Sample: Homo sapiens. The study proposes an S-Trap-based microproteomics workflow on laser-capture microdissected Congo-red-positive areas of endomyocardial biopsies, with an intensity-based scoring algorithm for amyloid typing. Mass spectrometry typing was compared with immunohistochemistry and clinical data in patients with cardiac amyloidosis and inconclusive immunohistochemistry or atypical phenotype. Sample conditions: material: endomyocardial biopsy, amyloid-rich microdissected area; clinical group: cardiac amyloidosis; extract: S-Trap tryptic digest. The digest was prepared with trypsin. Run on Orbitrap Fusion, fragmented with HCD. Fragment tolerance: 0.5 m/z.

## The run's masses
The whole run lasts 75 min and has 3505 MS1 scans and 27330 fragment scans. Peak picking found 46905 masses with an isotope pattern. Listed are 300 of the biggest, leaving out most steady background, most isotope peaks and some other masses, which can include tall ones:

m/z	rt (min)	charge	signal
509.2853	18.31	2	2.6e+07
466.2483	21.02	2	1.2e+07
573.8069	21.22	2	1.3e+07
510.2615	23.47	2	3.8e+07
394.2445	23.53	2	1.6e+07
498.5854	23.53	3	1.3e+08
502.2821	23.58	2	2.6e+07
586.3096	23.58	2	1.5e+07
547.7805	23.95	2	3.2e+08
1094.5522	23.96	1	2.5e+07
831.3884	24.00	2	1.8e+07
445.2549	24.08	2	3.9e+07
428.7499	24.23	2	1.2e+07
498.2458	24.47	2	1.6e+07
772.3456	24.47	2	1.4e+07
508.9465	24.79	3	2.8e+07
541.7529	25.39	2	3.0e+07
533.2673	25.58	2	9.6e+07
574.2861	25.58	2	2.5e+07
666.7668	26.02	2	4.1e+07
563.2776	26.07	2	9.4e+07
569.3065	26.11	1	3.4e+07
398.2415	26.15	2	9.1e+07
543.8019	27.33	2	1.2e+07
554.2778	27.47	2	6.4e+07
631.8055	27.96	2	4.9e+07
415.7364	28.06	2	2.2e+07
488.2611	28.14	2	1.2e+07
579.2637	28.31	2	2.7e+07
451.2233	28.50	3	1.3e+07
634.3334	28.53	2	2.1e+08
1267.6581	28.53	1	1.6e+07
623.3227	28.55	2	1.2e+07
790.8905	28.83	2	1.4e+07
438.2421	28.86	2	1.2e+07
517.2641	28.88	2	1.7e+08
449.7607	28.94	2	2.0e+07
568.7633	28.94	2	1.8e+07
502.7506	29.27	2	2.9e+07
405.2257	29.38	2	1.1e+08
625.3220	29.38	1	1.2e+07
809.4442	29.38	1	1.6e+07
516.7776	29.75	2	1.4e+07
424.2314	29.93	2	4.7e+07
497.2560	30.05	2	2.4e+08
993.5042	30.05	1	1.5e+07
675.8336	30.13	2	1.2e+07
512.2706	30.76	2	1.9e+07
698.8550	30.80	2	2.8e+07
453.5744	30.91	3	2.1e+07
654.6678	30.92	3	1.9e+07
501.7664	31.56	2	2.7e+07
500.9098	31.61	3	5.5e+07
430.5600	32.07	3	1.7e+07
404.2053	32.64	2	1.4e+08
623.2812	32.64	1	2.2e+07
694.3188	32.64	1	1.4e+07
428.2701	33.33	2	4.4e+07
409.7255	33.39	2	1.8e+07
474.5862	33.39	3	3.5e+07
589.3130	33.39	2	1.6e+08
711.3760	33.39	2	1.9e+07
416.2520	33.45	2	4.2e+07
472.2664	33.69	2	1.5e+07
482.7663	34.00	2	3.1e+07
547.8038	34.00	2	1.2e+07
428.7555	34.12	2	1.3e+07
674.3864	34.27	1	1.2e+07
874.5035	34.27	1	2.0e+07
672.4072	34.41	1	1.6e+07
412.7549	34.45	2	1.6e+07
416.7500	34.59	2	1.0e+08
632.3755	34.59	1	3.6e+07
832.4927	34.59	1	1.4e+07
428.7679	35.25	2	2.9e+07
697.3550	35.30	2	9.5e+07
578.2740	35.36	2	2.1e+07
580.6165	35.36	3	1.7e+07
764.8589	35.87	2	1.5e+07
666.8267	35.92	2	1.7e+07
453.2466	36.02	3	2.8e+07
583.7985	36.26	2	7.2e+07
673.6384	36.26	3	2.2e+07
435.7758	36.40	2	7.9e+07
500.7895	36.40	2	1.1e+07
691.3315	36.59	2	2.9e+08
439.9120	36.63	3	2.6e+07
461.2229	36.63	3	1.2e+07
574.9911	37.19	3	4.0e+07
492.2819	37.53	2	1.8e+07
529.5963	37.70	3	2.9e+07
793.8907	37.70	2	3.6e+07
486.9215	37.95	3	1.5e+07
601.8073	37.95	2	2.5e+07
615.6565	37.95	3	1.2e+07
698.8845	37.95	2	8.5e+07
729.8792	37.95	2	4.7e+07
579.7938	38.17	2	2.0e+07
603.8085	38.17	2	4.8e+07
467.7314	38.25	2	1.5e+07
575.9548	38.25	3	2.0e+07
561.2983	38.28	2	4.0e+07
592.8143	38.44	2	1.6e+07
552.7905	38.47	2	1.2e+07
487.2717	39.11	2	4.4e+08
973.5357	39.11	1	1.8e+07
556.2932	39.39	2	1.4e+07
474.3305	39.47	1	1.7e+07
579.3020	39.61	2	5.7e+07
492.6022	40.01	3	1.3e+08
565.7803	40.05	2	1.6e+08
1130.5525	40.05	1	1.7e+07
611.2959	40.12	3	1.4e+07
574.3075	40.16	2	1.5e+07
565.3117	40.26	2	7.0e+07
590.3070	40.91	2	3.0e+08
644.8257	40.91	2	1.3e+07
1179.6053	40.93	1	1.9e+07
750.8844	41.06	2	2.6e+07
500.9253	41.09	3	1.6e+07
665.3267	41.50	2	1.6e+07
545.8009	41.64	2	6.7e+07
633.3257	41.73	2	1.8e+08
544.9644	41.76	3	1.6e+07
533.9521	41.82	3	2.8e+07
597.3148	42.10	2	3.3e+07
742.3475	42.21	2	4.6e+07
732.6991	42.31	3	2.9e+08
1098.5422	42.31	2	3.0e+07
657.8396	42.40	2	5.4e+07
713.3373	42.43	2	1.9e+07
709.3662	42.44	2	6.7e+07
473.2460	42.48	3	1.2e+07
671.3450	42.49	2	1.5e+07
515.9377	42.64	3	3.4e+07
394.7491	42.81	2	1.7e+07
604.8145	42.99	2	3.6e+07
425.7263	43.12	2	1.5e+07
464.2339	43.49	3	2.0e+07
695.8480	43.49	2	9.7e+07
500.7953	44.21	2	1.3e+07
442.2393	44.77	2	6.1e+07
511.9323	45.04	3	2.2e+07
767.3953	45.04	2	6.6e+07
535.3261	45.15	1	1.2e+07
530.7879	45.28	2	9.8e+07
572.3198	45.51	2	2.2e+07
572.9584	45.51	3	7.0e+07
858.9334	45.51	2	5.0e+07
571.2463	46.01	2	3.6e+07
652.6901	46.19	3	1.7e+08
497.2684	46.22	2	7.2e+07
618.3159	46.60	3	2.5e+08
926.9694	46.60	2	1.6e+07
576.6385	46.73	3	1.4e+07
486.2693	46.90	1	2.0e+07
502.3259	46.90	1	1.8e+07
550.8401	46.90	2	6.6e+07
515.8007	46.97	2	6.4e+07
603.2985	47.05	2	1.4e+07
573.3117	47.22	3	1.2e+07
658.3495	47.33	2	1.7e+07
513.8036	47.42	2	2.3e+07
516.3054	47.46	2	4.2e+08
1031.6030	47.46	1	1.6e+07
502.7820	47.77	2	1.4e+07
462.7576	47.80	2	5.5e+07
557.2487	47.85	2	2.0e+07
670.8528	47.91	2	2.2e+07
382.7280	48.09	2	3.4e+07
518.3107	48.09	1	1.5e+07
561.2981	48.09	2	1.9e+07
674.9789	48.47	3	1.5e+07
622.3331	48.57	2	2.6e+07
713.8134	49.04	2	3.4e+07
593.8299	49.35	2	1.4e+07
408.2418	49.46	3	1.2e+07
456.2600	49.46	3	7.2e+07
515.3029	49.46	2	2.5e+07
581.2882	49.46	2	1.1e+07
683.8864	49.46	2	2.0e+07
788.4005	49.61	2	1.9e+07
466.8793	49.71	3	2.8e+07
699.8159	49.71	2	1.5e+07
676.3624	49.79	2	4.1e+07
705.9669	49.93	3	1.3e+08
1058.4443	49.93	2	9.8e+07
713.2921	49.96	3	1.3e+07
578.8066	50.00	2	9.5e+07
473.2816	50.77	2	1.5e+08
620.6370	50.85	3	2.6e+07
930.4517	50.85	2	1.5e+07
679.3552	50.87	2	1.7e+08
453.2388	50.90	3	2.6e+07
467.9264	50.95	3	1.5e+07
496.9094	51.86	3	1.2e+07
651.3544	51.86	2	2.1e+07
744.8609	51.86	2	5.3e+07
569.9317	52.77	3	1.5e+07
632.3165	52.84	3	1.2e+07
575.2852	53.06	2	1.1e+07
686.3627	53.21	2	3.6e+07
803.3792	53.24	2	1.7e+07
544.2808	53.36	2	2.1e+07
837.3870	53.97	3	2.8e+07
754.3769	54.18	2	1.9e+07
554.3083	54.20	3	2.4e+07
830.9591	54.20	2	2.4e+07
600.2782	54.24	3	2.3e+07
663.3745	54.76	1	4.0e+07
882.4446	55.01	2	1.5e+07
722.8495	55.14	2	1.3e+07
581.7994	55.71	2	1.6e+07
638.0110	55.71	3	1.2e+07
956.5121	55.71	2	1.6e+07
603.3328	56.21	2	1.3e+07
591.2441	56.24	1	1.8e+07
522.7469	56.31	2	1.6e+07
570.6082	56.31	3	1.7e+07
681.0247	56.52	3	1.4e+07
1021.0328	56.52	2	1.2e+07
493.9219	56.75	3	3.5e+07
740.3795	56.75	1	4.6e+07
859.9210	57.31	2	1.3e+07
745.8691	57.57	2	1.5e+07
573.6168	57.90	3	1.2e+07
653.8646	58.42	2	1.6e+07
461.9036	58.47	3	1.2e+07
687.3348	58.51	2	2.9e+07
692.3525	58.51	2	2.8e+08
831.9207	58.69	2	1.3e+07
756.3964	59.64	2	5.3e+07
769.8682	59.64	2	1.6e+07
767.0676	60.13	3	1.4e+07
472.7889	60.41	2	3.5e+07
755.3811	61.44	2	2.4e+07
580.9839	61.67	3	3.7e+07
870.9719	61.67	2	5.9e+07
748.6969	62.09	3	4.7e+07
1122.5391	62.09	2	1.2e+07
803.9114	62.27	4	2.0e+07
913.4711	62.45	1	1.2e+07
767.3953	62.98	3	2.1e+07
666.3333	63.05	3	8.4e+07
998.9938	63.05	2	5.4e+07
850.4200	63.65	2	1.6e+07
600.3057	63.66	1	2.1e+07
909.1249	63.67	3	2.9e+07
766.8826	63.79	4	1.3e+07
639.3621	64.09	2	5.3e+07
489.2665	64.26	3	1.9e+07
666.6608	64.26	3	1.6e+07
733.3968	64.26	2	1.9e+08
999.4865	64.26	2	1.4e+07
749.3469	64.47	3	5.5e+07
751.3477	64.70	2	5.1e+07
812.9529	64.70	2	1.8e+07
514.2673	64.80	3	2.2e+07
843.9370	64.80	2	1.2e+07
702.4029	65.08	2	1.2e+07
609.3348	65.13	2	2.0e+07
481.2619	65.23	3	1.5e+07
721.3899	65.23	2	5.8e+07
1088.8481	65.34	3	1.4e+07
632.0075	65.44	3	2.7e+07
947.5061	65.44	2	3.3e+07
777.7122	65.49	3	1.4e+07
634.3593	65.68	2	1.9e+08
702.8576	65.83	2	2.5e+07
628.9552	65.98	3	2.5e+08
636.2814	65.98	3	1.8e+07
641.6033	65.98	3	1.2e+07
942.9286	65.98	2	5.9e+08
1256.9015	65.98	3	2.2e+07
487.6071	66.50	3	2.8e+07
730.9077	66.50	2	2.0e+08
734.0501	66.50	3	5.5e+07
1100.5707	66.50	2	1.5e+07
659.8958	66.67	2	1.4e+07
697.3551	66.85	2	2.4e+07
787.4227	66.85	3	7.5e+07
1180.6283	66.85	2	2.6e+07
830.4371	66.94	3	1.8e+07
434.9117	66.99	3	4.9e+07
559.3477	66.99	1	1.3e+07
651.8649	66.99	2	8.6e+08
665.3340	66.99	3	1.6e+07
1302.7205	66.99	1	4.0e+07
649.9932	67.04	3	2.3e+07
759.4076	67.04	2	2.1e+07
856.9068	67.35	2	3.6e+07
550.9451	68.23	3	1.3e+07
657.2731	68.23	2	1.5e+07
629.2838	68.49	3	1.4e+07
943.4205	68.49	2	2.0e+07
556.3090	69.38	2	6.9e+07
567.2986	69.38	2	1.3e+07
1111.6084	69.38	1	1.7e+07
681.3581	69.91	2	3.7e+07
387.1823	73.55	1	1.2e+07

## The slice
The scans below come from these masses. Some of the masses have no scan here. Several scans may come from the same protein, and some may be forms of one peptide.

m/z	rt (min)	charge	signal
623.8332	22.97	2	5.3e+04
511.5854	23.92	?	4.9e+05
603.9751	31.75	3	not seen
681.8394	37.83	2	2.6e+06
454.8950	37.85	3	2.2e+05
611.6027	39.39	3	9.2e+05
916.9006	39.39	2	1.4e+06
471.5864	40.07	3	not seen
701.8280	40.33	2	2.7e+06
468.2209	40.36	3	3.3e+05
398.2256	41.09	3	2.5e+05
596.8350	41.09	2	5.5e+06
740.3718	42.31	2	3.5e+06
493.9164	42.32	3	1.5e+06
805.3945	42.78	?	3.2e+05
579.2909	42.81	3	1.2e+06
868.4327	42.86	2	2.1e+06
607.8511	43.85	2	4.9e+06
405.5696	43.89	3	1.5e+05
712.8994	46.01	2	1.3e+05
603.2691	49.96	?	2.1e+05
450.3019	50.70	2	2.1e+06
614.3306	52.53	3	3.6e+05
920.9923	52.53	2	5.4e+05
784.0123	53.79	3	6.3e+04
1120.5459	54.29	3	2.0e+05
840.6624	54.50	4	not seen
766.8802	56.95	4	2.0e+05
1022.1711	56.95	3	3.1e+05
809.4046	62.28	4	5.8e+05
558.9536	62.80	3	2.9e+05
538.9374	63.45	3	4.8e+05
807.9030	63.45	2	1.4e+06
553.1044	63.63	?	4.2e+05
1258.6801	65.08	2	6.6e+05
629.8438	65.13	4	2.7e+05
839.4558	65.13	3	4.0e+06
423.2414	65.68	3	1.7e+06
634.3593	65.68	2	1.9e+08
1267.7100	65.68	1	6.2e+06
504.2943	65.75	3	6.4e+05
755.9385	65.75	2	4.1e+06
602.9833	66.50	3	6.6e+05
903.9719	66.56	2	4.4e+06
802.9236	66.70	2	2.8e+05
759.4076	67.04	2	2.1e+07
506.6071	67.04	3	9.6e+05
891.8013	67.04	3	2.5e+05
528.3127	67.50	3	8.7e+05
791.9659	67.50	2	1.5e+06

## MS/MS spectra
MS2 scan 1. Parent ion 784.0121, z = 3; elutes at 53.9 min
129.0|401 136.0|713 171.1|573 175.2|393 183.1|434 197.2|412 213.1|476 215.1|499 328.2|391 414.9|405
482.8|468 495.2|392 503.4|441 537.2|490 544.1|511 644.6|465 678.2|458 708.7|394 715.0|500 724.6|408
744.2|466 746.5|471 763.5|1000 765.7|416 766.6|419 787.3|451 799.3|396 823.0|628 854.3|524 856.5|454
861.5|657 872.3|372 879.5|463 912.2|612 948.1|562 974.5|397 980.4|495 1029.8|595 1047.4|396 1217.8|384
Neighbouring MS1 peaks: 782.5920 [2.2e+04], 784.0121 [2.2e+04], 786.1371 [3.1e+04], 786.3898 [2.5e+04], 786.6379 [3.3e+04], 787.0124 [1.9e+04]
Best hit: NDYATM[Oxidation]LPDSTEIDQDTINR with a sodium ion in place of a proton (+21.982 Da); the site is not settled
Match confidence: doubtful
Not ruled out: NDYATMLP[Oxidation]DSTEIDQDTINR + a sodium ion in place of a proton (+21.982 Da) (site open) [doubtful]
Positional isomers that this scan does not fully resolve.
Marked peaks, taking the likeliest candidate: y13 2+ (763.5) | immonium Y (136.0) | y7 (861.5) | y12 2+ (715.0) | y6 (746.5) | y4 (503.4) | y8 (974.5) | y1 (175.2)

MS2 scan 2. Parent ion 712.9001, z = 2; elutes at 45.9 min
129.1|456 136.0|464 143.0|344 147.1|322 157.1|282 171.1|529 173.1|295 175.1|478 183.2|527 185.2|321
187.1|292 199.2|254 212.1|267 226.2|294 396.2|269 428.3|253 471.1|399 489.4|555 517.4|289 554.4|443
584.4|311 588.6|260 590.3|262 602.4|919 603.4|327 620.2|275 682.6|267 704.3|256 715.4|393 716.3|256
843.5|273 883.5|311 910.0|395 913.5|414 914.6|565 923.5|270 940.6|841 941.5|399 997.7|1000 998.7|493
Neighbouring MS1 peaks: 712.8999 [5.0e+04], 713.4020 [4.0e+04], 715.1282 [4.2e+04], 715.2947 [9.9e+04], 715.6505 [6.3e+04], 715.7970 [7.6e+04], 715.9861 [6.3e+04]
Best hit: LGEQGPQILSVQR
Match confidence: confident
Marked peaks: y9 (997.7) | y5 (602.4) | y8 (940.6) | y4 (489.4) | b2 (171.1) | y9 13C (998.7) | y1 (175.1) | y8 2+ (471.1) | y8 13C (941.5) | y6 (715.4) | a2 (143.0) | y5 13C (603.4) | y1-H2O (157.1) | y7 (843.5) | y8-NH3 (923.5) | b4 (428.3)

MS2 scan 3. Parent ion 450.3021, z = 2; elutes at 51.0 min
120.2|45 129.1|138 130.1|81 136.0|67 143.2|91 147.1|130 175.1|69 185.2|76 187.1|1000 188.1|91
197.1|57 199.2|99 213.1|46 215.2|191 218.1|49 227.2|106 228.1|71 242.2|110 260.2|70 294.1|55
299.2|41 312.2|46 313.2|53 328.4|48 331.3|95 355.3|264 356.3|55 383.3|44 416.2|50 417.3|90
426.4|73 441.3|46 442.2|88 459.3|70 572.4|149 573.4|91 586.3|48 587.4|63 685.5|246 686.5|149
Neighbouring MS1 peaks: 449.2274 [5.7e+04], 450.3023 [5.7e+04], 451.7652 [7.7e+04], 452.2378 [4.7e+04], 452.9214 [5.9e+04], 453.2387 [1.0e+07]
Best hit: TLLLQIAK
Match confidence: confident
Marked peaks: a2 (187.1) | y6 (685.5) | b2 (215.2) | y5 (572.4) | y1-H2O (129.1) | y1 (147.1) | y3 (331.3) | y4 (459.3) | b2-H2O (197.1) | y3-H2O (313.2) | y2 (218.1) | b3 (328.4)

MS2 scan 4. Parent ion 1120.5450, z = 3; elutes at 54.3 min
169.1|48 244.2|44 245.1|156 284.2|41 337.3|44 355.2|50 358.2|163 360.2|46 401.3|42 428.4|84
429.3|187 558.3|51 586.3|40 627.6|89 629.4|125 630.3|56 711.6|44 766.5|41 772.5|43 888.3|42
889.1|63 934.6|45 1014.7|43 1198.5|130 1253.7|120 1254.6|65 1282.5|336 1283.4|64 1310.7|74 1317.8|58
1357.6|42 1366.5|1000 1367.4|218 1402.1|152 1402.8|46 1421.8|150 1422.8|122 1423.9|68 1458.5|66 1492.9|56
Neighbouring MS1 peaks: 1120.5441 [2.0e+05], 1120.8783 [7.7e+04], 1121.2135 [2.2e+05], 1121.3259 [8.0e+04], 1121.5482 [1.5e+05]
Best hit: AEPM[Oxidation]LAPAPAPAEATGAPGEAPAPAAELGESAPSPK with a sodium ion in place of a proton (+21.982 Da); the site is not settled
Match confidence: doubtful
Not ruled out: AEP[Oxidation]MLAPAPAPAEATGAPGEAPAPAAELGESAPSPK with a sodium ion in place of a proton (+21.982 Da); the site is not settled [doubtful]
Positional isomers that this scan does not fully resolve.
Marked peaks, taking the likeliest candidate: y30 2+ (1366.5) | y28 2+ (1282.5) | y7 2+ (358.2) | y31 2+ (1402.1) | y15 (1421.8) | y26 2+ (1198.5) | b6 (629.4) | y15 13C (1422.8) | y13 (1253.7) | y13 2+ (627.6) | y4 (428.4) | y32 2+ (1458.5) | y13 13C (1254.6) | y29 2+ (1317.8) | b6 13C (630.3) | y16 (1492.9) | b5 (558.3) | b20 2+ (934.6) | y2 (244.2) | y15 2+ (711.6) | y10 (1014.7) | y8 (772.5) | y6 (586.3)

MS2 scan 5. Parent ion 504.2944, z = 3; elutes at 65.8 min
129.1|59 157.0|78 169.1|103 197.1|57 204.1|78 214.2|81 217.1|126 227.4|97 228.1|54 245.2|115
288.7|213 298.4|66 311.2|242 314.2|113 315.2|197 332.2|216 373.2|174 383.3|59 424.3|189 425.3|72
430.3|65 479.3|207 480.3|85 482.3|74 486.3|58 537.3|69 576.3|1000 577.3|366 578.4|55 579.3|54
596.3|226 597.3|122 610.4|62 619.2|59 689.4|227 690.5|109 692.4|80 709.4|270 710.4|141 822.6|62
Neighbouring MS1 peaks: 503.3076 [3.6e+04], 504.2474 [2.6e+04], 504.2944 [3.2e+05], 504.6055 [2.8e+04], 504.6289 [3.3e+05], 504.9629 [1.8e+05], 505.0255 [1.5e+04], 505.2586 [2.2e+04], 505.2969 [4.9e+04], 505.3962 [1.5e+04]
Best hit: VGEPVNLLIPFQGK
Match confidence: confident
Marked peaks: y5 (576.3) | y5 13C (577.3) | b7 (709.4) | y6 (689.4) | b6 (596.3) | y3 (332.2) | y5 2+ (288.7) | y4 (479.3) | y3-NH3 (315.2) | b7 13C (710.4) | y3-H2O (314.2) | y6 13C (690.5) | y4 13C (480.3) | b7-NH3 (692.4) | b2 (157.0) | y2 (204.1) | b5 (482.3) | b8 (822.6) | b4 (383.3)

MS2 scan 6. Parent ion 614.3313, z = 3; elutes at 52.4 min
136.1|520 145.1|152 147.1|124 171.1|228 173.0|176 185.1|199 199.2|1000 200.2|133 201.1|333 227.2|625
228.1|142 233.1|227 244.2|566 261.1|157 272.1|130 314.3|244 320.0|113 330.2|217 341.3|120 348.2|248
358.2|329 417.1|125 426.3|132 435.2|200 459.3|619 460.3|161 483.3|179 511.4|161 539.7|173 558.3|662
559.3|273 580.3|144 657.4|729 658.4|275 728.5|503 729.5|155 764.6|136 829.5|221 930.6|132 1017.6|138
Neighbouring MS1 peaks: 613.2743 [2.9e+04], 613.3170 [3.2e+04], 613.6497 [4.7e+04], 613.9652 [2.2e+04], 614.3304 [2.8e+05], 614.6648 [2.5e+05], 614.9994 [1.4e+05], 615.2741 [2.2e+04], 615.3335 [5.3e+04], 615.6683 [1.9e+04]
Best hit: LLSPYSYSTTAVVTNPK
Match confidence: confident
Marked peaks: a2 (199.2) | y6 (657.4) | y5 (558.3) | b2 (227.2) | y4 (459.3) | y2 (244.2) | immonium Y (136.1) | y7 (728.5) | y3 (358.2) | y6 13C (658.4) | y5 13C (559.3) | b3 (314.3) | y8 (829.5) | y4 13C (460.3) | y7 13C (729.5) | y10 (1017.6) | y14 2+ (764.6) | y9 (930.6) | y1 (147.1) | y3-NH3 (341.3)

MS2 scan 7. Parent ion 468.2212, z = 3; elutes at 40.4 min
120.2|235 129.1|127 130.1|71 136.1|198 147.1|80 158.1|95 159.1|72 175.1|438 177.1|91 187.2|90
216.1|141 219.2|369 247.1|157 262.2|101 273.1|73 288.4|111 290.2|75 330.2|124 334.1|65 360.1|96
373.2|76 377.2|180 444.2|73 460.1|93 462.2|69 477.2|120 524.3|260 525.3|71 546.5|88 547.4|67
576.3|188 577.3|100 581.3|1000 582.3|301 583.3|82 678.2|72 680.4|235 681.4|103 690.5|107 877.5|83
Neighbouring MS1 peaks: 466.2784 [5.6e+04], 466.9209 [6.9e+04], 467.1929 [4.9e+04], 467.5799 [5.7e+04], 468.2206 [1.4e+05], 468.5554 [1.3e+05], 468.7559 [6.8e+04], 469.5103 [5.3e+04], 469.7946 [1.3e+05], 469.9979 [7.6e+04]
Best hit: VFSQNM[Oxidation]VGFSDR
Match confidence: confident
Marked peaks: y5 (581.3) | y1 (175.1) | a2 (219.2) | y5 13C (582.3) | y4 (524.3) | immonium F (120.2) | y6 (680.4) | b5 (576.3) | y3 (377.2) | b2 (247.1) | y6 13C (681.4) | y3-NH3 (360.1) | y1-NH3 (158.1) | y2 (290.2) | y2-NH3 (273.1) | b4-H2O (444.2) | y4 13C (525.3) | b3 (334.1)

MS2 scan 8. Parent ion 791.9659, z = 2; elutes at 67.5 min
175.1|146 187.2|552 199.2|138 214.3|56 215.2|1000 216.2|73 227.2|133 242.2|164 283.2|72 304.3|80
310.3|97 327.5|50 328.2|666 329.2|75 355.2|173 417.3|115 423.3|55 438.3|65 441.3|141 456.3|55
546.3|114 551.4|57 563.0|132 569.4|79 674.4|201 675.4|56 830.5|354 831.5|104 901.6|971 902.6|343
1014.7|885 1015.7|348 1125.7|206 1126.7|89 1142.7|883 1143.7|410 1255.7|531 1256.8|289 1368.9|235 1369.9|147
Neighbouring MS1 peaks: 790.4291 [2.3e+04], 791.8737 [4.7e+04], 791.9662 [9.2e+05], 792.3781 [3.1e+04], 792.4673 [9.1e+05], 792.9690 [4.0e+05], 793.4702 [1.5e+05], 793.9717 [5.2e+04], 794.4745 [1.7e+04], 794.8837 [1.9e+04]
Against scan 3, this peptide measures about 683.33 Da heavier. The peaks in common include that scan's b2 and b3. Shifted by that mass: scan 3's y1 to 830.5 (y6 here), y2 to 901.6 (y7 here), y3 to 1014.7 (y8 here), y4 to 1142.7 (y9 here), y5 to 1255.7 (y10 here).
Best hit: TLLLQIAK[Formyl]QELER
Match confidence: fairly confident
Marked peaks: b2 (215.2) | y7 (901.6) | y8 (1014.7) | y9 (1142.7) | b3 (328.2) | a2 (187.2) | y10 (1255.7) | y9 13C (1143.7) | y6 (830.5) | y8 13C (1015.7) | y7 13C (902.6) | y10 13C (1256.8) | y11 (1368.9) | y9-NH3 (1125.7) | y5 (674.4) | y11 13C (1369.9) | y1 (175.1) | b4 (441.3) | y9-H2O 2+ (563.0) | y3 (417.3) | y4 (546.3) | y6 13C (831.5) | b3-H2O (310.3) | y9-NH3 13C (1126.7) | y2 (304.3) | b5 (569.4) | b5-H2O (551.4) | y5 13C (675.4) | b4-H2O (423.3)

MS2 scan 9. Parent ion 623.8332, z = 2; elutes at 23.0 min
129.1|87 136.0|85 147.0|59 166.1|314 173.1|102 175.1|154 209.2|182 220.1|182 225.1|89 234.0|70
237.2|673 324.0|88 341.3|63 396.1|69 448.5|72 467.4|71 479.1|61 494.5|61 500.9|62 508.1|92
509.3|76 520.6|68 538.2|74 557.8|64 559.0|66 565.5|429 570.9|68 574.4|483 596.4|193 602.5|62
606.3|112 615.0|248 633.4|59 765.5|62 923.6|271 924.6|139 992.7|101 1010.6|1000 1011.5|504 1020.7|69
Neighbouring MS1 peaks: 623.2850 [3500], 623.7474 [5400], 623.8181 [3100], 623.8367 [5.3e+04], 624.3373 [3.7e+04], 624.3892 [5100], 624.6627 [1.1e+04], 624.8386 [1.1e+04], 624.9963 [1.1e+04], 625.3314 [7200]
Best hit: VHSGTYQVTVR
Match confidence: confident
Marked peaks: y9 (1010.6) | b2 (237.2) | y9 13C (1011.5) | y10 2+ (574.4) | y10-H2O 2+ (565.5) | y8 (923.6) | prec-H2O 2+ (615.0) | b2-NH3 (220.1) | a2 (209.2) | y1 (175.1) | y8 13C (924.6) | b3 (324.0) | immonium Y (136.0) | y5 (602.5) | y6 (765.5)

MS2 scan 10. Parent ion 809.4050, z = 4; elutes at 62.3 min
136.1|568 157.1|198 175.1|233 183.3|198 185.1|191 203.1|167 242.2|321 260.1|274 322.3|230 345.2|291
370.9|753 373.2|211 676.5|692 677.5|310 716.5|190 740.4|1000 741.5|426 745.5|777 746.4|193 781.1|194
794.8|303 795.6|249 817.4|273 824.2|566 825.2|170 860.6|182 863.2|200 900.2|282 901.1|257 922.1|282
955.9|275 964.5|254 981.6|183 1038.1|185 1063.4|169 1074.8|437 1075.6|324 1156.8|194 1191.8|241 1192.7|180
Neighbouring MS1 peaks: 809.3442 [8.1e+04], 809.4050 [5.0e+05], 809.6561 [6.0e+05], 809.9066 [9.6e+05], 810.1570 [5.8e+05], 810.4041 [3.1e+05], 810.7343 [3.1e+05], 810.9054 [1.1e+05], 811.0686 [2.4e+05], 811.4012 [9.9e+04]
Best hit: TTGIVLDSGDGVTHNVPIYEGYALPHAIM[Oxidation]R with a sodium ion in place of a proton (+21.982 Da) (unlocalised)
Match confidence: doubtful
Not ruled out: TTGIVLDSGDGVTHNVPIYEGYALP[Oxidation]HAIMR with a sodium ion in place of a proton (+21.982 Da) (unlocalised) [doubtful]
Positional isomers that this scan does not fully resolve.
Marked peaks, taking the likeliest candidate: y6 (740.4) | b15 2+ (745.5) | y6 2+ (370.9) | immonium Y (136.1) | y14 2+ (824.2) | b21 2+ (1074.8) | y6 13C (741.5) | b3-H2O (242.2) | b16 2+ (794.8) | a4 (345.2) | b18 2+ (900.2) | b3 (260.1) | b10-NH3 (964.5) | b23 2+ (1191.8) | y1 (175.1) | y2 or y5 2+ (322.3) | b4 (373.2) | y1-H2O (157.1) | b2-H2O (185.1) | b19 2+ or b10 (981.6) | b2 (203.1)

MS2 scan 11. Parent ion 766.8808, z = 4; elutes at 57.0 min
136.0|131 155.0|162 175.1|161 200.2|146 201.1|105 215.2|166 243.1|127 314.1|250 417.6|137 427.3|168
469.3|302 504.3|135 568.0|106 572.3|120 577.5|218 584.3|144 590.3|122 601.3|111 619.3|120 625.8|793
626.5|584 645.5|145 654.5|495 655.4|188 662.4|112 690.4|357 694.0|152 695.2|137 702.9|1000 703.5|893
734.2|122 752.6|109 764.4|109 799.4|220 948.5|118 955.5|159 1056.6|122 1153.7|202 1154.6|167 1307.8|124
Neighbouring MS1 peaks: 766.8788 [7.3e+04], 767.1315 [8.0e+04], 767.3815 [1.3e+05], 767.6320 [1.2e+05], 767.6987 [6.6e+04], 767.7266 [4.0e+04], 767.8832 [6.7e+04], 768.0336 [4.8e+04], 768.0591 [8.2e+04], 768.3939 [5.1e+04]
Best hit: EIAIYQDDLEGDAQVPGPPTGVHASEISR
Match confidence: confident
Marked peaks: y14 2+ (702.9) | y19 3+ or y12 2+ (625.8) | y13 2+ (654.5) | a6 (690.4) | y14 3+ (469.3) | b3 (314.1) | y7 (799.4) | y11 2+ (577.5) | y11 (1153.7) | b4 (427.3) | y11 13C (1154.6) | a2 (215.2) | y1 (175.1) | y9 (955.5) | y14-H2O 2+ (694.0) | y4 (504.3) | immonium Y (136.0) | b2 (243.1) | y13 (1307.8) | b5 (590.3) | y10 (1056.6) | b5-H2O (572.3) | b8 (948.5) | y6 (662.4) | y15 2+ (752.6)

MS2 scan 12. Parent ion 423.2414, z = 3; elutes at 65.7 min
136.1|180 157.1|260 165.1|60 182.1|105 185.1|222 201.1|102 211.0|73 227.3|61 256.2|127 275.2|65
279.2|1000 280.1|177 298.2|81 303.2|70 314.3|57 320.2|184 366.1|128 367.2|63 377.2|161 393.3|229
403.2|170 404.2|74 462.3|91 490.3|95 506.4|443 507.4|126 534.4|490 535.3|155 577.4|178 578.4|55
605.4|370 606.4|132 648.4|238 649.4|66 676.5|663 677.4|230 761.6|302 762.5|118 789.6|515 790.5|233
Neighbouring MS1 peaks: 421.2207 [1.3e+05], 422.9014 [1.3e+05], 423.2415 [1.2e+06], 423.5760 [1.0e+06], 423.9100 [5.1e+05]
Best hit: RYTIAALLSPY
Match confidence: confident
Marked peaks: y2 (279.2) | b6 (676.5) | b7 (789.6) | b4 (534.4) | a4 (506.4) | b5 (605.4) | b7 13C (790.5) | b6 13C (677.4) | a3 (393.3) | b2 (320.2) | immonium Y (136.1) | b3-H2O (403.2) | b4 13C (535.3) | b5 13C (606.4) | y3 (366.1) | y1 (182.1)

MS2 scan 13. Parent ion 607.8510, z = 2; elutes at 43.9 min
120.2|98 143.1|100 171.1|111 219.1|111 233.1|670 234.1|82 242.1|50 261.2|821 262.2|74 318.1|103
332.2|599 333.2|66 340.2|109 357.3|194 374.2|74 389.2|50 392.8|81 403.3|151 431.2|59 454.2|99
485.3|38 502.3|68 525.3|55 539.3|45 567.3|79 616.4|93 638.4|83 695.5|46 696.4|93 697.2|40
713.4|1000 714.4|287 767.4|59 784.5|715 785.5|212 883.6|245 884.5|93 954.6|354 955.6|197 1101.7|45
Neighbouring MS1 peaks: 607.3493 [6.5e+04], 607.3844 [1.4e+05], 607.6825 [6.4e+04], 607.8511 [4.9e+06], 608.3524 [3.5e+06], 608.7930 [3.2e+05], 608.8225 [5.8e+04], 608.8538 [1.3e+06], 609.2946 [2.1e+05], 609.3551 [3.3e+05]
Best hit: LFAVAPNQNLK
Match confidence: confident
Marked peaks: y6 (713.4) | b2 (261.2) | y7 (784.5) | a2 (233.1) | b3 (332.2) | y9 (954.6) | y6 13C (714.4) | y8 (883.6) | y7 13C (785.5) | y6 2+ or y3-NH3 (357.3) | a4 (403.3) | immonium F (120.2) | y5 (616.4) | y8 13C (884.5) | b7-NH3 or y6-NH3 (696.4) | y7 2+ (392.8) | y3 (374.2) | b4 (431.2) | y7-NH3 (767.4) | y2-H2O (242.1) | y10 (1101.7)

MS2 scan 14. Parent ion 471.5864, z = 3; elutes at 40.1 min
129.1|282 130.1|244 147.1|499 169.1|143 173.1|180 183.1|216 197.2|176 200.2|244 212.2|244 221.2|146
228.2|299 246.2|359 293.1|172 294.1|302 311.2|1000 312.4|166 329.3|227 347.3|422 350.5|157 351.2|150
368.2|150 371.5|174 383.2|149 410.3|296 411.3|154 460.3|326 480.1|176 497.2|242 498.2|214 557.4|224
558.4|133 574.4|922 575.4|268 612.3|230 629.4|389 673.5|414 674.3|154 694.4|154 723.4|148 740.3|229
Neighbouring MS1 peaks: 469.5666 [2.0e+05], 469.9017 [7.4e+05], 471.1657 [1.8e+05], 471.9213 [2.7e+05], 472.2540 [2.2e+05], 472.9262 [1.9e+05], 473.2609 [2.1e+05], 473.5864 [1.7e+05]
Best hit: NPVGEDQVNLTVK
Match confidence: confident
Marked peaks: b3 (311.2) | y5 (574.4) | y1 (147.1) | y3 (347.3) | y6 (673.5) | y2 (246.2) | y4 (460.3) | y2-H2O (228.2) | y1-H2O (129.1) | y5 13C (575.4) | b2 (212.2) | b5 (497.2) | b6 (612.3) | b7 (740.3) | y3-H2O (329.3) | y5-NH3 (557.4) | y6 13C (674.3) | b4-NH3 (351.2) | b4 (368.2)

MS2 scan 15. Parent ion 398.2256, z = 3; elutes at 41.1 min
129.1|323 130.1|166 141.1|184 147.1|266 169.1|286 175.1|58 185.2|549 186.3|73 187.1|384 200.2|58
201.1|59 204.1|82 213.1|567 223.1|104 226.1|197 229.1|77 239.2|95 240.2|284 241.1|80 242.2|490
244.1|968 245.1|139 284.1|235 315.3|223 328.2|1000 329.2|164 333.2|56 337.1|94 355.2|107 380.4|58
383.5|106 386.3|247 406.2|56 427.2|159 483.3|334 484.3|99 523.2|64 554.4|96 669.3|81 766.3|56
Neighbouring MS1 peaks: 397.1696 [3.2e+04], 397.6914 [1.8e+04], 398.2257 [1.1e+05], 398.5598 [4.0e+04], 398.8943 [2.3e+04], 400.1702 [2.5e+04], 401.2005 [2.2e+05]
Best hit: VIDVPDAPAAPK
Match confidence: confident
Marked peaks: b3 (328.2) | y2 (244.1) | b2 (213.1) | a2 (185.2) | y5 2+ (242.2) | y5 (483.3) | y1-H2O (129.1) | y1 (147.1) | y4 (386.3) | y3 (315.3) | y2-H2O (226.1) | b4 (427.2) | y5 13C (484.3) | y6 (554.4) | y7 (669.3) | y8 (766.3)

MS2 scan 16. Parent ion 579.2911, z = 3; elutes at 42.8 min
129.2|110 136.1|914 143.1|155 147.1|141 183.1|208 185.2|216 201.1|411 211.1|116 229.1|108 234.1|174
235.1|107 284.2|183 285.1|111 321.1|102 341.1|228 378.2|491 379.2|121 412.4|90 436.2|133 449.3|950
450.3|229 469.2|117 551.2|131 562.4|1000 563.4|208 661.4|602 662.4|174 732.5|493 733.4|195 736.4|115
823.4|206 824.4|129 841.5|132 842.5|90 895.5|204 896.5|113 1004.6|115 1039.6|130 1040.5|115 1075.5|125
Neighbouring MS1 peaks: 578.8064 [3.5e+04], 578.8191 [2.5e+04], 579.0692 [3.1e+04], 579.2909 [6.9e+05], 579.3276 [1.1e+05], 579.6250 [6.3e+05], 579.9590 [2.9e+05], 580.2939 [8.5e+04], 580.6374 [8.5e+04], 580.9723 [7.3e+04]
Best hit: EVGPADQGSYAVIAGSSK
Match confidence: confident
Marked peaks: y6 (562.4) | y5 (449.3) | immonium Y (136.1) | y7 (661.4) | y8 (732.5) | y4 (378.2) | a2 (201.1) | y5 13C (450.3) | y6 13C (563.4) | b9-H2O (823.4) | y9 (895.5) | y8 13C (733.4) | y7 13C (662.4) | y2 (234.1) | y1 (147.1) | b5-H2O (436.2) | b9 (841.5) | b6-H2O (551.2) | y11 (1039.6) | b9-H2O 13C (824.4) | b11 (1075.5) | y4 13C (379.2) | b2-H2O (211.1) | b8-H2O (736.4) | b10 (1004.6) | y9 13C (896.5) | y1-H2O (129.2) | b2 (229.1) | y3 (321.1) | b9-H2O 2+ (412.4) | b9 13C (842.5)

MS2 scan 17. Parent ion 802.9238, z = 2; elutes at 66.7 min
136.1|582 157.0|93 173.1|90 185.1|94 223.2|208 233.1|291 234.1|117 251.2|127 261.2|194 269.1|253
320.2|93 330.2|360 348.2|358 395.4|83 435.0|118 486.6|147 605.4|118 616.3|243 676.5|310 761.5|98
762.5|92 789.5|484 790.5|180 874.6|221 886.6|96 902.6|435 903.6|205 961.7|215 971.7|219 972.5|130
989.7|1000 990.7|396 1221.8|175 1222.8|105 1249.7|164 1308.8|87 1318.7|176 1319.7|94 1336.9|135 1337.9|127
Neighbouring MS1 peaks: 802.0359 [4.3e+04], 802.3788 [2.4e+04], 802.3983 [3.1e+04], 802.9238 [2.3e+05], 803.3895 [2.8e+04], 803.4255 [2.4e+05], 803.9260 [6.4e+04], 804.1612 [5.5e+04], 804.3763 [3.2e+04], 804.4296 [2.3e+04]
Against scan 12, the neutral mass is about 337.13 Da heavier. Shared peaks include scan 12's b2, b5, b6 and b7. Shifted by that mass: scan 12's y2 to 616.3 (y5 here).
Best hit: RYTIAALLSPYSYS
Match confidence: confident
Marked peaks: b9 (989.7) | immonium Y (136.1) | b7 (789.5) | b8 (902.6) | b9 13C (990.7) | b6 (676.5) | y2 (269.1) | y5 (616.3) | a8 (874.6) | b9-H2O (971.7) | b8 13C (903.6) | b7 13C (790.5) | b12-H2O (1318.7) | b11 (1249.7) | b12 (1336.9) | b9-H2O 13C (972.5) | b12 13C (1337.9) | y2-H2O (251.2) | b5 (605.4) | a7 (761.5) | b12-H2O 13C (1319.7) | b2 (320.2) | a12 (1308.8) | b7 2+ (395.4)

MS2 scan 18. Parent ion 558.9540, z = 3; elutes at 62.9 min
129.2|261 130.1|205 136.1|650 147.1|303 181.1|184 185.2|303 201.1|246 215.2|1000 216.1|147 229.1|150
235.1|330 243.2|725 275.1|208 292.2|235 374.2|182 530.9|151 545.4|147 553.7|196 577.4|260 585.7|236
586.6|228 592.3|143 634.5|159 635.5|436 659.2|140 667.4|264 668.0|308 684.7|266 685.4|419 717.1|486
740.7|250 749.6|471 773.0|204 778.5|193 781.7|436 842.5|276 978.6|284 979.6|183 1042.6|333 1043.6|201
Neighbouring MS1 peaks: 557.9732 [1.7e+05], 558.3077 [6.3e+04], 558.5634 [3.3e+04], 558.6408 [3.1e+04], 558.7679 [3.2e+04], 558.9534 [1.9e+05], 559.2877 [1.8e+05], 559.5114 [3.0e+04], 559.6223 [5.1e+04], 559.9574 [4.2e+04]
Best hit: LEVYQSIADLM[Oxidation]VGAK plus a sodium ion in place of a proton (+21.982 Da), site not determined
Match confidence: fairly confident
Marked peaks: a2 (215.2) | b2 (243.2) | immonium Y (136.1) | y13 2+ (717.1) | y14 2+ (781.7) | y10 (1042.6) | y1 (147.1) | y8 (842.5) | y12 2+ (667.4) | y1-H2O (129.2) | y2-NH3 (201.1) | y11 2+ (585.7) | y3 (275.1) | y10 13C (1043.6) | y4 (374.2) | y6 (634.5)

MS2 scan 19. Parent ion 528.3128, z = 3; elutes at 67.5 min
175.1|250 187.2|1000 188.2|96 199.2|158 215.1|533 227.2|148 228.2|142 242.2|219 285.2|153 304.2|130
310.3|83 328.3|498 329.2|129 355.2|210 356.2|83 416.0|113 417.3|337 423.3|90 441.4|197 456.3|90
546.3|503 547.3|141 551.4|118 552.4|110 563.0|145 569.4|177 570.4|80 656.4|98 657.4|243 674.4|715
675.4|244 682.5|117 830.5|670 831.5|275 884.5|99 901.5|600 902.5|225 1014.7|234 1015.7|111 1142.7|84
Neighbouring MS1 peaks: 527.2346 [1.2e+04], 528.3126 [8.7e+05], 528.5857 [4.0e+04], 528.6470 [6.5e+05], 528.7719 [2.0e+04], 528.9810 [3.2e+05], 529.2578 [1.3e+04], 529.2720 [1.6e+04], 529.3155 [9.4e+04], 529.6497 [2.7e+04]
Same neutral mass as scan 8, in a different charge state and at about the same time. Shared peaks include that scan's y2, y3, y4, y5, y6, y7, y8 and y9.
Best hit: TLLLQIAK[Formyl]QELER
Match confidence: fairly confident
Marked peaks: a2 (187.2) | y5 (674.4) | y6 (830.5) | y7 (901.5) | b2 (215.1) | y4 (546.3) | b3 (328.3) | y3 (417.3) | y6 13C (831.5) | y1 (175.1) | y5 13C (675.4) | y5-NH3 (657.4) | y8 (1014.7) | y7 13C (902.5) | b4 (441.4) | b5 (569.4) | b5 2+ (285.2) | y9-H2O 2+ (563.0) | y4 13C (547.3) | y2 (304.2) | b5-H2O (551.4) | b6 (682.5) | y6 2+ (416.0) | y8 13C (1015.7) | y7-NH3 (884.5) | y5-H2O (656.4) | b4-H2O (423.3) | y9 (1142.7) | b3-H2O (310.3) | b5 13C (570.4)

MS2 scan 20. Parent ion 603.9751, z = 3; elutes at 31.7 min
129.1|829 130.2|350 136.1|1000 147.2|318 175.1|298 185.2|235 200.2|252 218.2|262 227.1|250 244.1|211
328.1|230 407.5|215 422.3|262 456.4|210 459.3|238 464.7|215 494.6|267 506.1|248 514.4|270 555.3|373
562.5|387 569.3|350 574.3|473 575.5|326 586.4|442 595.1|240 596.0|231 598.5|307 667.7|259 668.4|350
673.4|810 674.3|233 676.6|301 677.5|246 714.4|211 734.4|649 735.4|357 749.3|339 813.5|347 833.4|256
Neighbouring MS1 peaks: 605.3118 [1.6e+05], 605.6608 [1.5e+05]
Best hit: KDVDGAYMTK[Formyl]VDLQAK
Match confidence: fairly confident
Not ruled out: KDVDGAYMT[Formyl]KVDLQAK [doubtful]
Positional isomers that this scan does not fully resolve.
Marked peaks, taking the likeliest candidate: immonium Y (136.1) | y1-H2O (129.1) | y6 (673.4) | y13 2+ (734.4) | y5 (574.3) | b6 (586.4) | b10 2+ (569.3) | b7 (749.3) | y1 (147.2) | b12 2+ (676.6) | y2 (218.2) | y2-H2O (200.2) | b2-NH3 (227.1) | y4 (459.3) | y6 13C (674.3) | b2 (244.1)

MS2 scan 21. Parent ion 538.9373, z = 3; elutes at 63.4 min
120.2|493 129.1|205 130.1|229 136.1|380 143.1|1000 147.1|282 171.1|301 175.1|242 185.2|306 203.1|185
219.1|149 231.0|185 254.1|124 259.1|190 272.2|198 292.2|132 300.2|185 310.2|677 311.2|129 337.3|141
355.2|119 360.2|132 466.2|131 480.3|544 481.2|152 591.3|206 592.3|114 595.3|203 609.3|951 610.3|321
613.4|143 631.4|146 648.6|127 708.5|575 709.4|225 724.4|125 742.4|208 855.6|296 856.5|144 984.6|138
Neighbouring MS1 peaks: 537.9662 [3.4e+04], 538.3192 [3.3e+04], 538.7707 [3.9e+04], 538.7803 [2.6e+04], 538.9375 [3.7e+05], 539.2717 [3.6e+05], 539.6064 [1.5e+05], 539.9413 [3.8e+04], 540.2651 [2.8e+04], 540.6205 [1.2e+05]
Best hit: GLTTEEEFVEGIYK
Match confidence: confident
Marked peaks: a2 (143.1) | y5 (609.3) | y2 (310.2) | y6 (708.5) | y4 (480.3) | immonium F (120.2) | immonium Y (136.1) | y5 13C (610.3) | b2 (171.1) | y7 (855.6) | y1 (147.1) | y1-NH3 (130.1) | y6 13C (709.4) | b7-H2O (742.4) | y5-H2O (591.3) | y1-H2O (129.1) | b3 (272.2) | y4 13C (481.2) | b6 (631.4) | y7 13C (856.5) | y8 (984.6) | y2-H2O (292.2) | b3-H2O (254.1) | b4-H2O (355.2)

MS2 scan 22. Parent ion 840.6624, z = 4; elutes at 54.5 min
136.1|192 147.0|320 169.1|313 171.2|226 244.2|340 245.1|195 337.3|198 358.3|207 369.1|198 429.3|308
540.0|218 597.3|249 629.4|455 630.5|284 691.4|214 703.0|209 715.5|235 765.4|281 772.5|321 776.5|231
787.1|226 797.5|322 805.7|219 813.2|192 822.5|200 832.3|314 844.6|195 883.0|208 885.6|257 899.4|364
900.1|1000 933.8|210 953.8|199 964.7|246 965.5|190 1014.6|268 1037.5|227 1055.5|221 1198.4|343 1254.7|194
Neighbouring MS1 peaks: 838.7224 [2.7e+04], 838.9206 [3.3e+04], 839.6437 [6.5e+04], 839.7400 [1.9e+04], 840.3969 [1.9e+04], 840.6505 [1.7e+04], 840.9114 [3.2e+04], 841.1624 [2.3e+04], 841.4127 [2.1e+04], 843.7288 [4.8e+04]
Best hit: AEPM[Oxidation]LAPAPAPAEATGAPGEAPAPAAELGESAPSPK with a sodium ion in place of a proton (+21.982 Da); the site is not settled
Match confidence: doubtful
Not ruled out: AEP[Oxidation]MLAPAPAPAEATGAPGEAPAPAAELGESAPSPK and a sodium ion in place of a proton (+21.982 Da), position not fixed by the fragments [doubtful]
Positional isomers that this scan does not fully resolve.
Marked peaks, taking the likeliest candidate: b6 (629.4) | y19 2+ (899.4) | y26 2+ (1198.4) | y2 (244.2) | b8 (797.5) | y8 (772.5) | y1 (147.0) | y10 (1014.6) | y9 (885.6) | y7 (715.5) | y7 2+ (358.3) | y17 2+ (822.5)

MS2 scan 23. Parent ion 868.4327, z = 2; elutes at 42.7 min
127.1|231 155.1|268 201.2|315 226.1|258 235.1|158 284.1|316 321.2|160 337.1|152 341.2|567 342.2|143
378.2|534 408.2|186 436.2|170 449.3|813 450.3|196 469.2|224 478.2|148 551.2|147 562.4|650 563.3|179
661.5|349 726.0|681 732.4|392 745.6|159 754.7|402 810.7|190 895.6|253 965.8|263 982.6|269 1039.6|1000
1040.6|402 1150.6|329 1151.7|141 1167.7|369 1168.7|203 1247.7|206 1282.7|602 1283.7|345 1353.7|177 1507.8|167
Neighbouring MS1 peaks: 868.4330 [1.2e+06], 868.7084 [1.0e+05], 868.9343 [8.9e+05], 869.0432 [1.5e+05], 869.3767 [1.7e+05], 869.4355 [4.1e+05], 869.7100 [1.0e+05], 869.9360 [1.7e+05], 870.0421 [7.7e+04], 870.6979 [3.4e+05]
Same neutral mass as scan 16, at another charge and at about the same time. Shared peaks include scan 16's y3, y4, y5, y6, y7, y8, y9 and y11.
Best hit: EVGPADQGSYAVIAGSSK
Match confidence: confident
Marked peaks: y11 (1039.6) | y5 (449.3) | y15 2+ (726.0) | y6 (562.4) | y13 (1282.7) | y4 (378.2) | y11 13C (1040.6) | y16 2+ (754.7) | y8 (732.4) | y12 (1167.7) | y7 (661.5) | y13 13C (1283.7) | y12-NH3 (1150.6) | a2 (201.2) | y10 (982.6) | y9 (895.6) | y12 13C (1168.7) | y5 13C (450.3) | y6 13C (563.3) | y14 (1353.7) | b5-H2O (436.2) | y16 (1507.8) | y3 (321.2) | y16-H2O 2+ (745.6) | b6-H2O (551.2) | y12-NH3 13C (1151.7)

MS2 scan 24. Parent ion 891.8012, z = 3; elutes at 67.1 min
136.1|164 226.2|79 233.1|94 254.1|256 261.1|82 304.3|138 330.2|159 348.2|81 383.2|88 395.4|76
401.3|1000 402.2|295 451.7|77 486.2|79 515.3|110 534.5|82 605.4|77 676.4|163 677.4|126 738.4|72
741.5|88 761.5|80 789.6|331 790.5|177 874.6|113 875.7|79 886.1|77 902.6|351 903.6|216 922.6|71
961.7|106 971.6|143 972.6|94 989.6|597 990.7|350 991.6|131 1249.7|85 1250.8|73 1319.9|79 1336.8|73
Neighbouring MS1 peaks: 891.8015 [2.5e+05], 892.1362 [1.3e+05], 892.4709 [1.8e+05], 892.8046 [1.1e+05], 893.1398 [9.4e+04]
Best hit: RYTIAALLSPYSYSTTAVVTNPK[Formyl]E
Match confidence: tentative
Marked peaks: y3 (401.3) | b9 (989.6) | b8 (902.6) | b9 13C (990.7) | b7 (789.6) | y3 13C (402.2) | b8 13C (903.6) | b7 13C (790.5) | immonium Y (136.1) | b6 (676.4) | y2 (304.3) | a8 (874.6) | y4 (515.3) | a9 (961.7) | b13-H2O 2+ (741.5) | y3-H2O (383.2) | b11 (1249.7) | b4 (534.5) | a7 (761.5) | b5 (605.4) | b7 2+ (395.4) | b12 (1336.8) | b11 13C (1250.8)

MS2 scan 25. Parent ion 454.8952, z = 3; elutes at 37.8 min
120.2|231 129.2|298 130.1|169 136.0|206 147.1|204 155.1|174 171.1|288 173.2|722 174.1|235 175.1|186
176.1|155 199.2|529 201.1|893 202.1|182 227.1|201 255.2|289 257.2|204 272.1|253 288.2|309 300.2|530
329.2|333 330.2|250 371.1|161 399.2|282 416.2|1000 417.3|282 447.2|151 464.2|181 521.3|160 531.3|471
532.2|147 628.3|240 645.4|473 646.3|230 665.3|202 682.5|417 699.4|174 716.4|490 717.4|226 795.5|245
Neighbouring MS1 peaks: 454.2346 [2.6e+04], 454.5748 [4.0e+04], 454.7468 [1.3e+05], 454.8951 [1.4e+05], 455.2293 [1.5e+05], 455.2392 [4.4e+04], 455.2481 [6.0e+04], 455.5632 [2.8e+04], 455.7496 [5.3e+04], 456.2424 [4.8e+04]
Best hit: AEVVFTANDSGPR
Match confidence: confident
Marked peaks: y4 (416.2) | b2 (201.1) | a2 (173.2) | b3 (300.2) | y7 (716.4) | y6 (645.4) | y5 (531.3) | y3 (329.2) | y2-NH3 (255.2) | y4 13C (417.3) | b4 (399.2) | y2 (272.1) | y6-NH3 (628.3) | immonium F (120.2) | y7 13C (717.4) | y1 (175.1)

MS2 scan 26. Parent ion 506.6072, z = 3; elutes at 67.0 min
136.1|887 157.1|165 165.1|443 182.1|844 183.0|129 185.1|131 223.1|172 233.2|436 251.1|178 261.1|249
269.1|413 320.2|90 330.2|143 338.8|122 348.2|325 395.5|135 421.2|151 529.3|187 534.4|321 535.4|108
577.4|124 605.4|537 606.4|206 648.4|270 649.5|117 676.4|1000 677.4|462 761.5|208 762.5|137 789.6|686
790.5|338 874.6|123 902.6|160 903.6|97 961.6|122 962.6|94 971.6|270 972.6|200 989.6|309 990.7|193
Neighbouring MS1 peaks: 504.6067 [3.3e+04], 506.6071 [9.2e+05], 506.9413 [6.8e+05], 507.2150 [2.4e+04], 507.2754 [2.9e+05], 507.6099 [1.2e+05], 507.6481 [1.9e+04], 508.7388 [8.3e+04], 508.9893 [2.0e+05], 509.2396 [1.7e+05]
Against scan 17, this peptide measures about 87.03 Da lighter. Shared peaks include that scan's b2, b5, b6, b7, b7 2+, b8 and b9. Shifted by that mass: that scan's y2 to 182.1 (y1 here), y5 to 529.3 (y4 here).
Best hit: RYTIAALLSPYSY
Match confidence: confident
Marked peaks: b6 (676.4) | immonium Y (136.1) | y1 (182.1) | b7 (789.6) | b5 (605.4) | b6 13C (677.4) | y2 (269.1) | b7 13C (790.5) | b4 (534.4) | b9 (989.6) | b9-H2O (971.6) | b5 13C (606.4) | b9-H2O 13C (972.6) | b9 13C (990.7) | y4 (529.3) | y2-H2O (251.1) | b8 (902.6) | b3 (421.2) | b7 2+ (395.5) | a5 (577.4) | b6 2+ (338.8) | b4 13C (535.4) | b8 13C (903.6) | b2 (320.2)

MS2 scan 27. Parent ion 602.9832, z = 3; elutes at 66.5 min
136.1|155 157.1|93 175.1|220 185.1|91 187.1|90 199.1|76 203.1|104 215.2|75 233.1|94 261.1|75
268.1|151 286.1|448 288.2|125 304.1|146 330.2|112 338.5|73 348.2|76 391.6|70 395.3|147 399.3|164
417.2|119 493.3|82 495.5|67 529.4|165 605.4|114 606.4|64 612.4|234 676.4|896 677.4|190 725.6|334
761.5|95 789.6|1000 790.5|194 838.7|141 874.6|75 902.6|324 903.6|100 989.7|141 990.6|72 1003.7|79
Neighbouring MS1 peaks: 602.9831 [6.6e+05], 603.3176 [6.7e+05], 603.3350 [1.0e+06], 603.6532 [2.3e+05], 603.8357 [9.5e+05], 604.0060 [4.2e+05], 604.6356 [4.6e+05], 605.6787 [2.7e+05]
Relative to scan 17, this peptide measures about 202.09 Da heavier. The peaks in common include that scan's b5, b6, b7, b7 2+, b8 and b9.
Best hit: RYTIAALLSPYSYSTT
Match confidence: fairly confident
Marked peaks: b7 (789.6) | b6 (676.4) | b8 (902.6) | b7 13C (790.5) | b6 13C (677.4) | immonium Y (136.1) | b7 2+ (395.3) | b9 (989.7) | b5 (605.4) | y2-H2O (203.1) | b8 13C (903.6) | a7 (761.5) | a8 (874.6) | b9 13C (990.6) | b9 2+ (495.5)

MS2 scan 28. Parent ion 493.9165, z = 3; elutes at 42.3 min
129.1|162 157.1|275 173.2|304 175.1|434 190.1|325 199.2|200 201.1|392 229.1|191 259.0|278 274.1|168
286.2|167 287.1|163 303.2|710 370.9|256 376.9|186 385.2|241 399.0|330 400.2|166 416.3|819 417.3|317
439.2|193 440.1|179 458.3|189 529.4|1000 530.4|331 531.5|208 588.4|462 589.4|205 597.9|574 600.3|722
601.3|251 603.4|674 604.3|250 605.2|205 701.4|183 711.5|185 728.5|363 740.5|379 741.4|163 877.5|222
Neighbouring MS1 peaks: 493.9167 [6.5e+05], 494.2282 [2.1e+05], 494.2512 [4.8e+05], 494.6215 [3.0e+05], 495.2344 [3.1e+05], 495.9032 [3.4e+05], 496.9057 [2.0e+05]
Best hit: ISADAM[Oxidation]M[Oxidation]QALLGAR
Match confidence: confident
Marked peaks: y5 (529.4) | y4 (416.3) | y6 (600.3) | y3 (303.2) | y1 (175.1) | b2 (201.1) | y7 (728.5) | y5 13C (530.4) | y4 13C (417.3) | a2 (173.2) | y1-H2O (157.1) | y6 13C (601.3) | y2-NH3 (229.1) | b5 (458.3) | b7 2+ (376.9) | y7-NH3 (711.5) | y3-NH3 (286.2)

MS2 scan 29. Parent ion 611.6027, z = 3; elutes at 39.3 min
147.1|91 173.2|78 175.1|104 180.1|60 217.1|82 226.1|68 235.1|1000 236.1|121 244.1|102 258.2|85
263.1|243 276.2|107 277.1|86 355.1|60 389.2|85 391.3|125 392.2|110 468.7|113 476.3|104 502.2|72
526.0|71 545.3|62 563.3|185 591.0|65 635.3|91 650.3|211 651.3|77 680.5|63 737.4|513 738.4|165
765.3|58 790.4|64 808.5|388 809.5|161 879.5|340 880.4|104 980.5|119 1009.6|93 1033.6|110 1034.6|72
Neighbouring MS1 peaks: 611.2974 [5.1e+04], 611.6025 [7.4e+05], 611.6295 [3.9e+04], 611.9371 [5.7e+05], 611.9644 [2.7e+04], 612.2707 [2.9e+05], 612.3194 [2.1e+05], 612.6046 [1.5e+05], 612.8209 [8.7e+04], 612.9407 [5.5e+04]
Best hit: DFENEM[Oxidation]ATAASSSSLEK
Match confidence: confident
Marked peaks: a2 (235.1) | y7 (737.4) | y8 (808.5) | y9 (879.5) | b2 (263.1) | y6 (650.3) | y5 (563.3) | y7 13C (738.4) | y8 13C (809.5) | y10 (980.5) | b8-H2O 2+ (468.7) | y2 (276.2) | y9 13C (880.4) | y4 (476.3) | b5 (635.3) | y1 (147.1) | y2-H2O (258.2) | y3 (389.2) | y6 13C (651.3) | y12-H2O 2+ (591.0) | y8-H2O (790.4) | y5-H2O (545.3) | b6-NH3 (765.3)

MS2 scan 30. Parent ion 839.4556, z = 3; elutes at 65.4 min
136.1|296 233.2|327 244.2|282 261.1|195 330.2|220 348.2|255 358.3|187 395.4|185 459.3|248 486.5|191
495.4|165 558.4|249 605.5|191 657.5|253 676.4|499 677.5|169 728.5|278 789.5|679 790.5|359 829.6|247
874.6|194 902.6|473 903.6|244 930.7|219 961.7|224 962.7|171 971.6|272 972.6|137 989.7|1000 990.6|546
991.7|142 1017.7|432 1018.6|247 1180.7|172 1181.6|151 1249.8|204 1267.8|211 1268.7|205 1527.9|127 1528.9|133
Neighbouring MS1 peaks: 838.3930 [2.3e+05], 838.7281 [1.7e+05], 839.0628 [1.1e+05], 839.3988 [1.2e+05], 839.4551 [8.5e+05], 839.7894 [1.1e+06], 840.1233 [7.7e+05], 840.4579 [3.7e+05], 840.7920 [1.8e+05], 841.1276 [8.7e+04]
Relative to scan 6, the neutral mass is about 675.37 Da heavier. Recurring here: scan 6's y2, y3, y4, y5, y6, y7, y8 and y10. Moved by the same mass: that scan's b2 to 902.6 (b8 here), b3 to 989.7 (b9 here).
Best hit: RYTIAALLSPYSYSTTAVVTNPK
Match confidence: confident
Marked peaks: b9 (989.7) | b7 (789.5) | b9 13C (990.6) | b6 (676.4) | b8 (902.6) | y10 (1017.7) | b7 13C (790.5) | immonium Y (136.1) | y2 (244.2) | y7 (728.5) | y6 (657.5) | y5 (558.4) | y4 (459.3) | y8 (829.6) | y10 13C (1018.6) | b8 13C (903.6) | a9 (961.7) | y9 or b17 2+ (930.7) | y12 (1267.8) | y12 13C (1268.7) | b11 (1249.8) | a8 (874.6) | b9-H2O 2+ (486.5) | b5 (605.5) | y3 (358.3) | b7 2+ (395.4) | y11 or y22 2+ (1180.7) | b6 13C (677.5) | b9 2+ (495.4) | y14 13C (1528.9) | y14 (1527.9)

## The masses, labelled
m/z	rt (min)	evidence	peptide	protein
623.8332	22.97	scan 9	VHSGTYQVTVR	MYBPC3
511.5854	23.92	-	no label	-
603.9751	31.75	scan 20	KDVDGAYMTK[Formyl]VDLQAK (site uncertain)	KRT1 (or a close relative), a contaminant
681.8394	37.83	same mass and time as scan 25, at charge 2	AEVVFTANDSGPR	TTR
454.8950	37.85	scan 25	AEVVFTANDSGPR	TTR
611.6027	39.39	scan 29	DFENEM[Oxidation]ATAASSSSLEK	ACTC1 (or a close relative)
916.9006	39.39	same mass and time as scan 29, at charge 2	DFENEM[Oxidation]ATAASSSSLEK	ACTC1 (or a close relative)
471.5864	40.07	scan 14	NPVGEDQVNLTVK	MYBPC3
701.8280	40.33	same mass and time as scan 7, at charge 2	VFSQNM[Oxidation]VGFSDR	MYBPC3
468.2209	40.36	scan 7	VFSQNM[Oxidation]VGFSDR	MYBPC3
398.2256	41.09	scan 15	VIDVPDAPAAPK	MYBPC3
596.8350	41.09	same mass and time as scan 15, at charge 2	VIDVPDAPAAPK	MYBPC3
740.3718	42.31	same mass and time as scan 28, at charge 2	ISADAM[Oxidation]M[Oxidation]QALLGAR	TNNI3
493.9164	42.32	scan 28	ISADAM[Oxidation]M[Oxidation]QALLGAR	TNNI3
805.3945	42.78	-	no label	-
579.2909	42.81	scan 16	EVGPADQGSYAVIAGSSK	MYBPC3
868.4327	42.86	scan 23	EVGPADQGSYAVIAGSSK	MYBPC3
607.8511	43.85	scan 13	LFAVAPNQNLK	COL6A2
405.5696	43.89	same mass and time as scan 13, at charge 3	LFAVAPNQNLK	COL6A2
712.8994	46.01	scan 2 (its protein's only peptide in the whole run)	LGEQGPQILSVQR	ADAMTSL3 (rests on one peptide)
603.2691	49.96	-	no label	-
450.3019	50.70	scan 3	TLLLQIAK	TNNI3
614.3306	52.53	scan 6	LLSPYSYSTTAVVTNPK	TTR
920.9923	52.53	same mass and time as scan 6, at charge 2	LLSPYSYSTTAVVTNPK	TTR
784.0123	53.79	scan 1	NDYATM[Oxidation]LPDSTEIDQDTINR plus a sodium ion in place of a proton (+21.982 Da), site not determined (only a guess)	COL6A2, if the peptide is right
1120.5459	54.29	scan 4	AEPM[Oxidation]LAPAPAPAEATGAPGEAPAPAAELGESAPSPK + a sodium ion in place of a proton (+21.982 Da) (site open) (only a guess)	MYBPC3, if the peptide is right
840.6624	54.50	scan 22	AEPM[Oxidation]LAPAPAPAEATGAPGEAPAPAAELGESAPSPK plus a sodium ion in place of a proton (+21.982 Da), site not determined (only a guess)	MYBPC3, if the peptide is right
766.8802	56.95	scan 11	EIAIYQDDLEGDAQVPGPPTGVHASEISR	MYOM2
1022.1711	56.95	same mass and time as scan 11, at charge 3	EIAIYQDDLEGDAQVPGPPTGVHASEISR	MYOM2
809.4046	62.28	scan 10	TTGIVLDSGDGVTHNVPIYEGYALPHAIM[Oxidation]R and a sodium ion in place of a proton (+21.982 Da), position not fixed by the fragments (only a guess)	ACTC1 (or a close relative), if the peptide is right
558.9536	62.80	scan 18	LEVYQSIADLM[Oxidation]VGAK with a sodium ion in place of a proton (+21.982 Da); the site is not settled	MYBPC3
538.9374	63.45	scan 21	GLTTEEEFVEGIYK	TTR
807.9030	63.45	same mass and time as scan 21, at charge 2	GLTTEEEFVEGIYK	TTR
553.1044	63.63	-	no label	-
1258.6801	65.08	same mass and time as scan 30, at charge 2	RYTIAALLSPYSYSTTAVVTNPK	TTR
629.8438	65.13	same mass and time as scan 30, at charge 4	RYTIAALLSPYSYSTTAVVTNPK	TTR
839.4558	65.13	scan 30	RYTIAALLSPYSYSTTAVVTNPK	TTR
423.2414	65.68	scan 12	RYTIAALLSPY	TTR
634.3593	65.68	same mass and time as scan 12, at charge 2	RYTIAALLSPY	TTR
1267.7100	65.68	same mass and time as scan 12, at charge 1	RYTIAALLSPY	TTR
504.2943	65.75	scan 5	VGEPVNLLIPFQGK	MYBPC3
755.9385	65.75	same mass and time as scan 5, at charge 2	VGEPVNLLIPFQGK	MYBPC3
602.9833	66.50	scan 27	RYTIAALLSPYSYSTT	TTR
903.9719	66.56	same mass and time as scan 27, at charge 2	RYTIAALLSPYSYSTT	TTR
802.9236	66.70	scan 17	RYTIAALLSPYSYS	TTR
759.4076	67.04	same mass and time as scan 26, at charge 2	RYTIAALLSPYSY	TTR
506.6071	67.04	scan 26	RYTIAALLSPYSY	TTR
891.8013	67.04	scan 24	RYTIAALLSPYSYSTTAVVTNPK[Formyl]E (only a guess)	TTR, if the peptide is right
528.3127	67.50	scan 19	TLLLQIAK[Formyl]QELER	TNNI3
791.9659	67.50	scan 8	TLLLQIAK[Formyl]QELER	TNNI3

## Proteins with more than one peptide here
- Scans 3, 8, 19 and 28: 3 peptides of Troponin I, cardiac muscle (TNNI3, P19429). These scans cover residues 51-63 and 149-162 of its 210 residues.
- Scans 5, 7, 9, 14, 15, 16, 18 and 23: 7 peptides of Myosin-binding protein C, cardiac-type (MYBPC3, Q14896). These scans cover residues 70-87, 545-559, 755-779, 987-1000, 1038-1048 and 1139-1150 of its 1274 residues. Scans 4 and 22 may belong here too.
- Scans 6, 12, 17, 21, 25, 26, 27 and 30: 8 peptides of Transthyretin (TTR, P02766). These scans cover residues 77-90 and 111-146 of its 147 residues. Scan 24 may belong here too.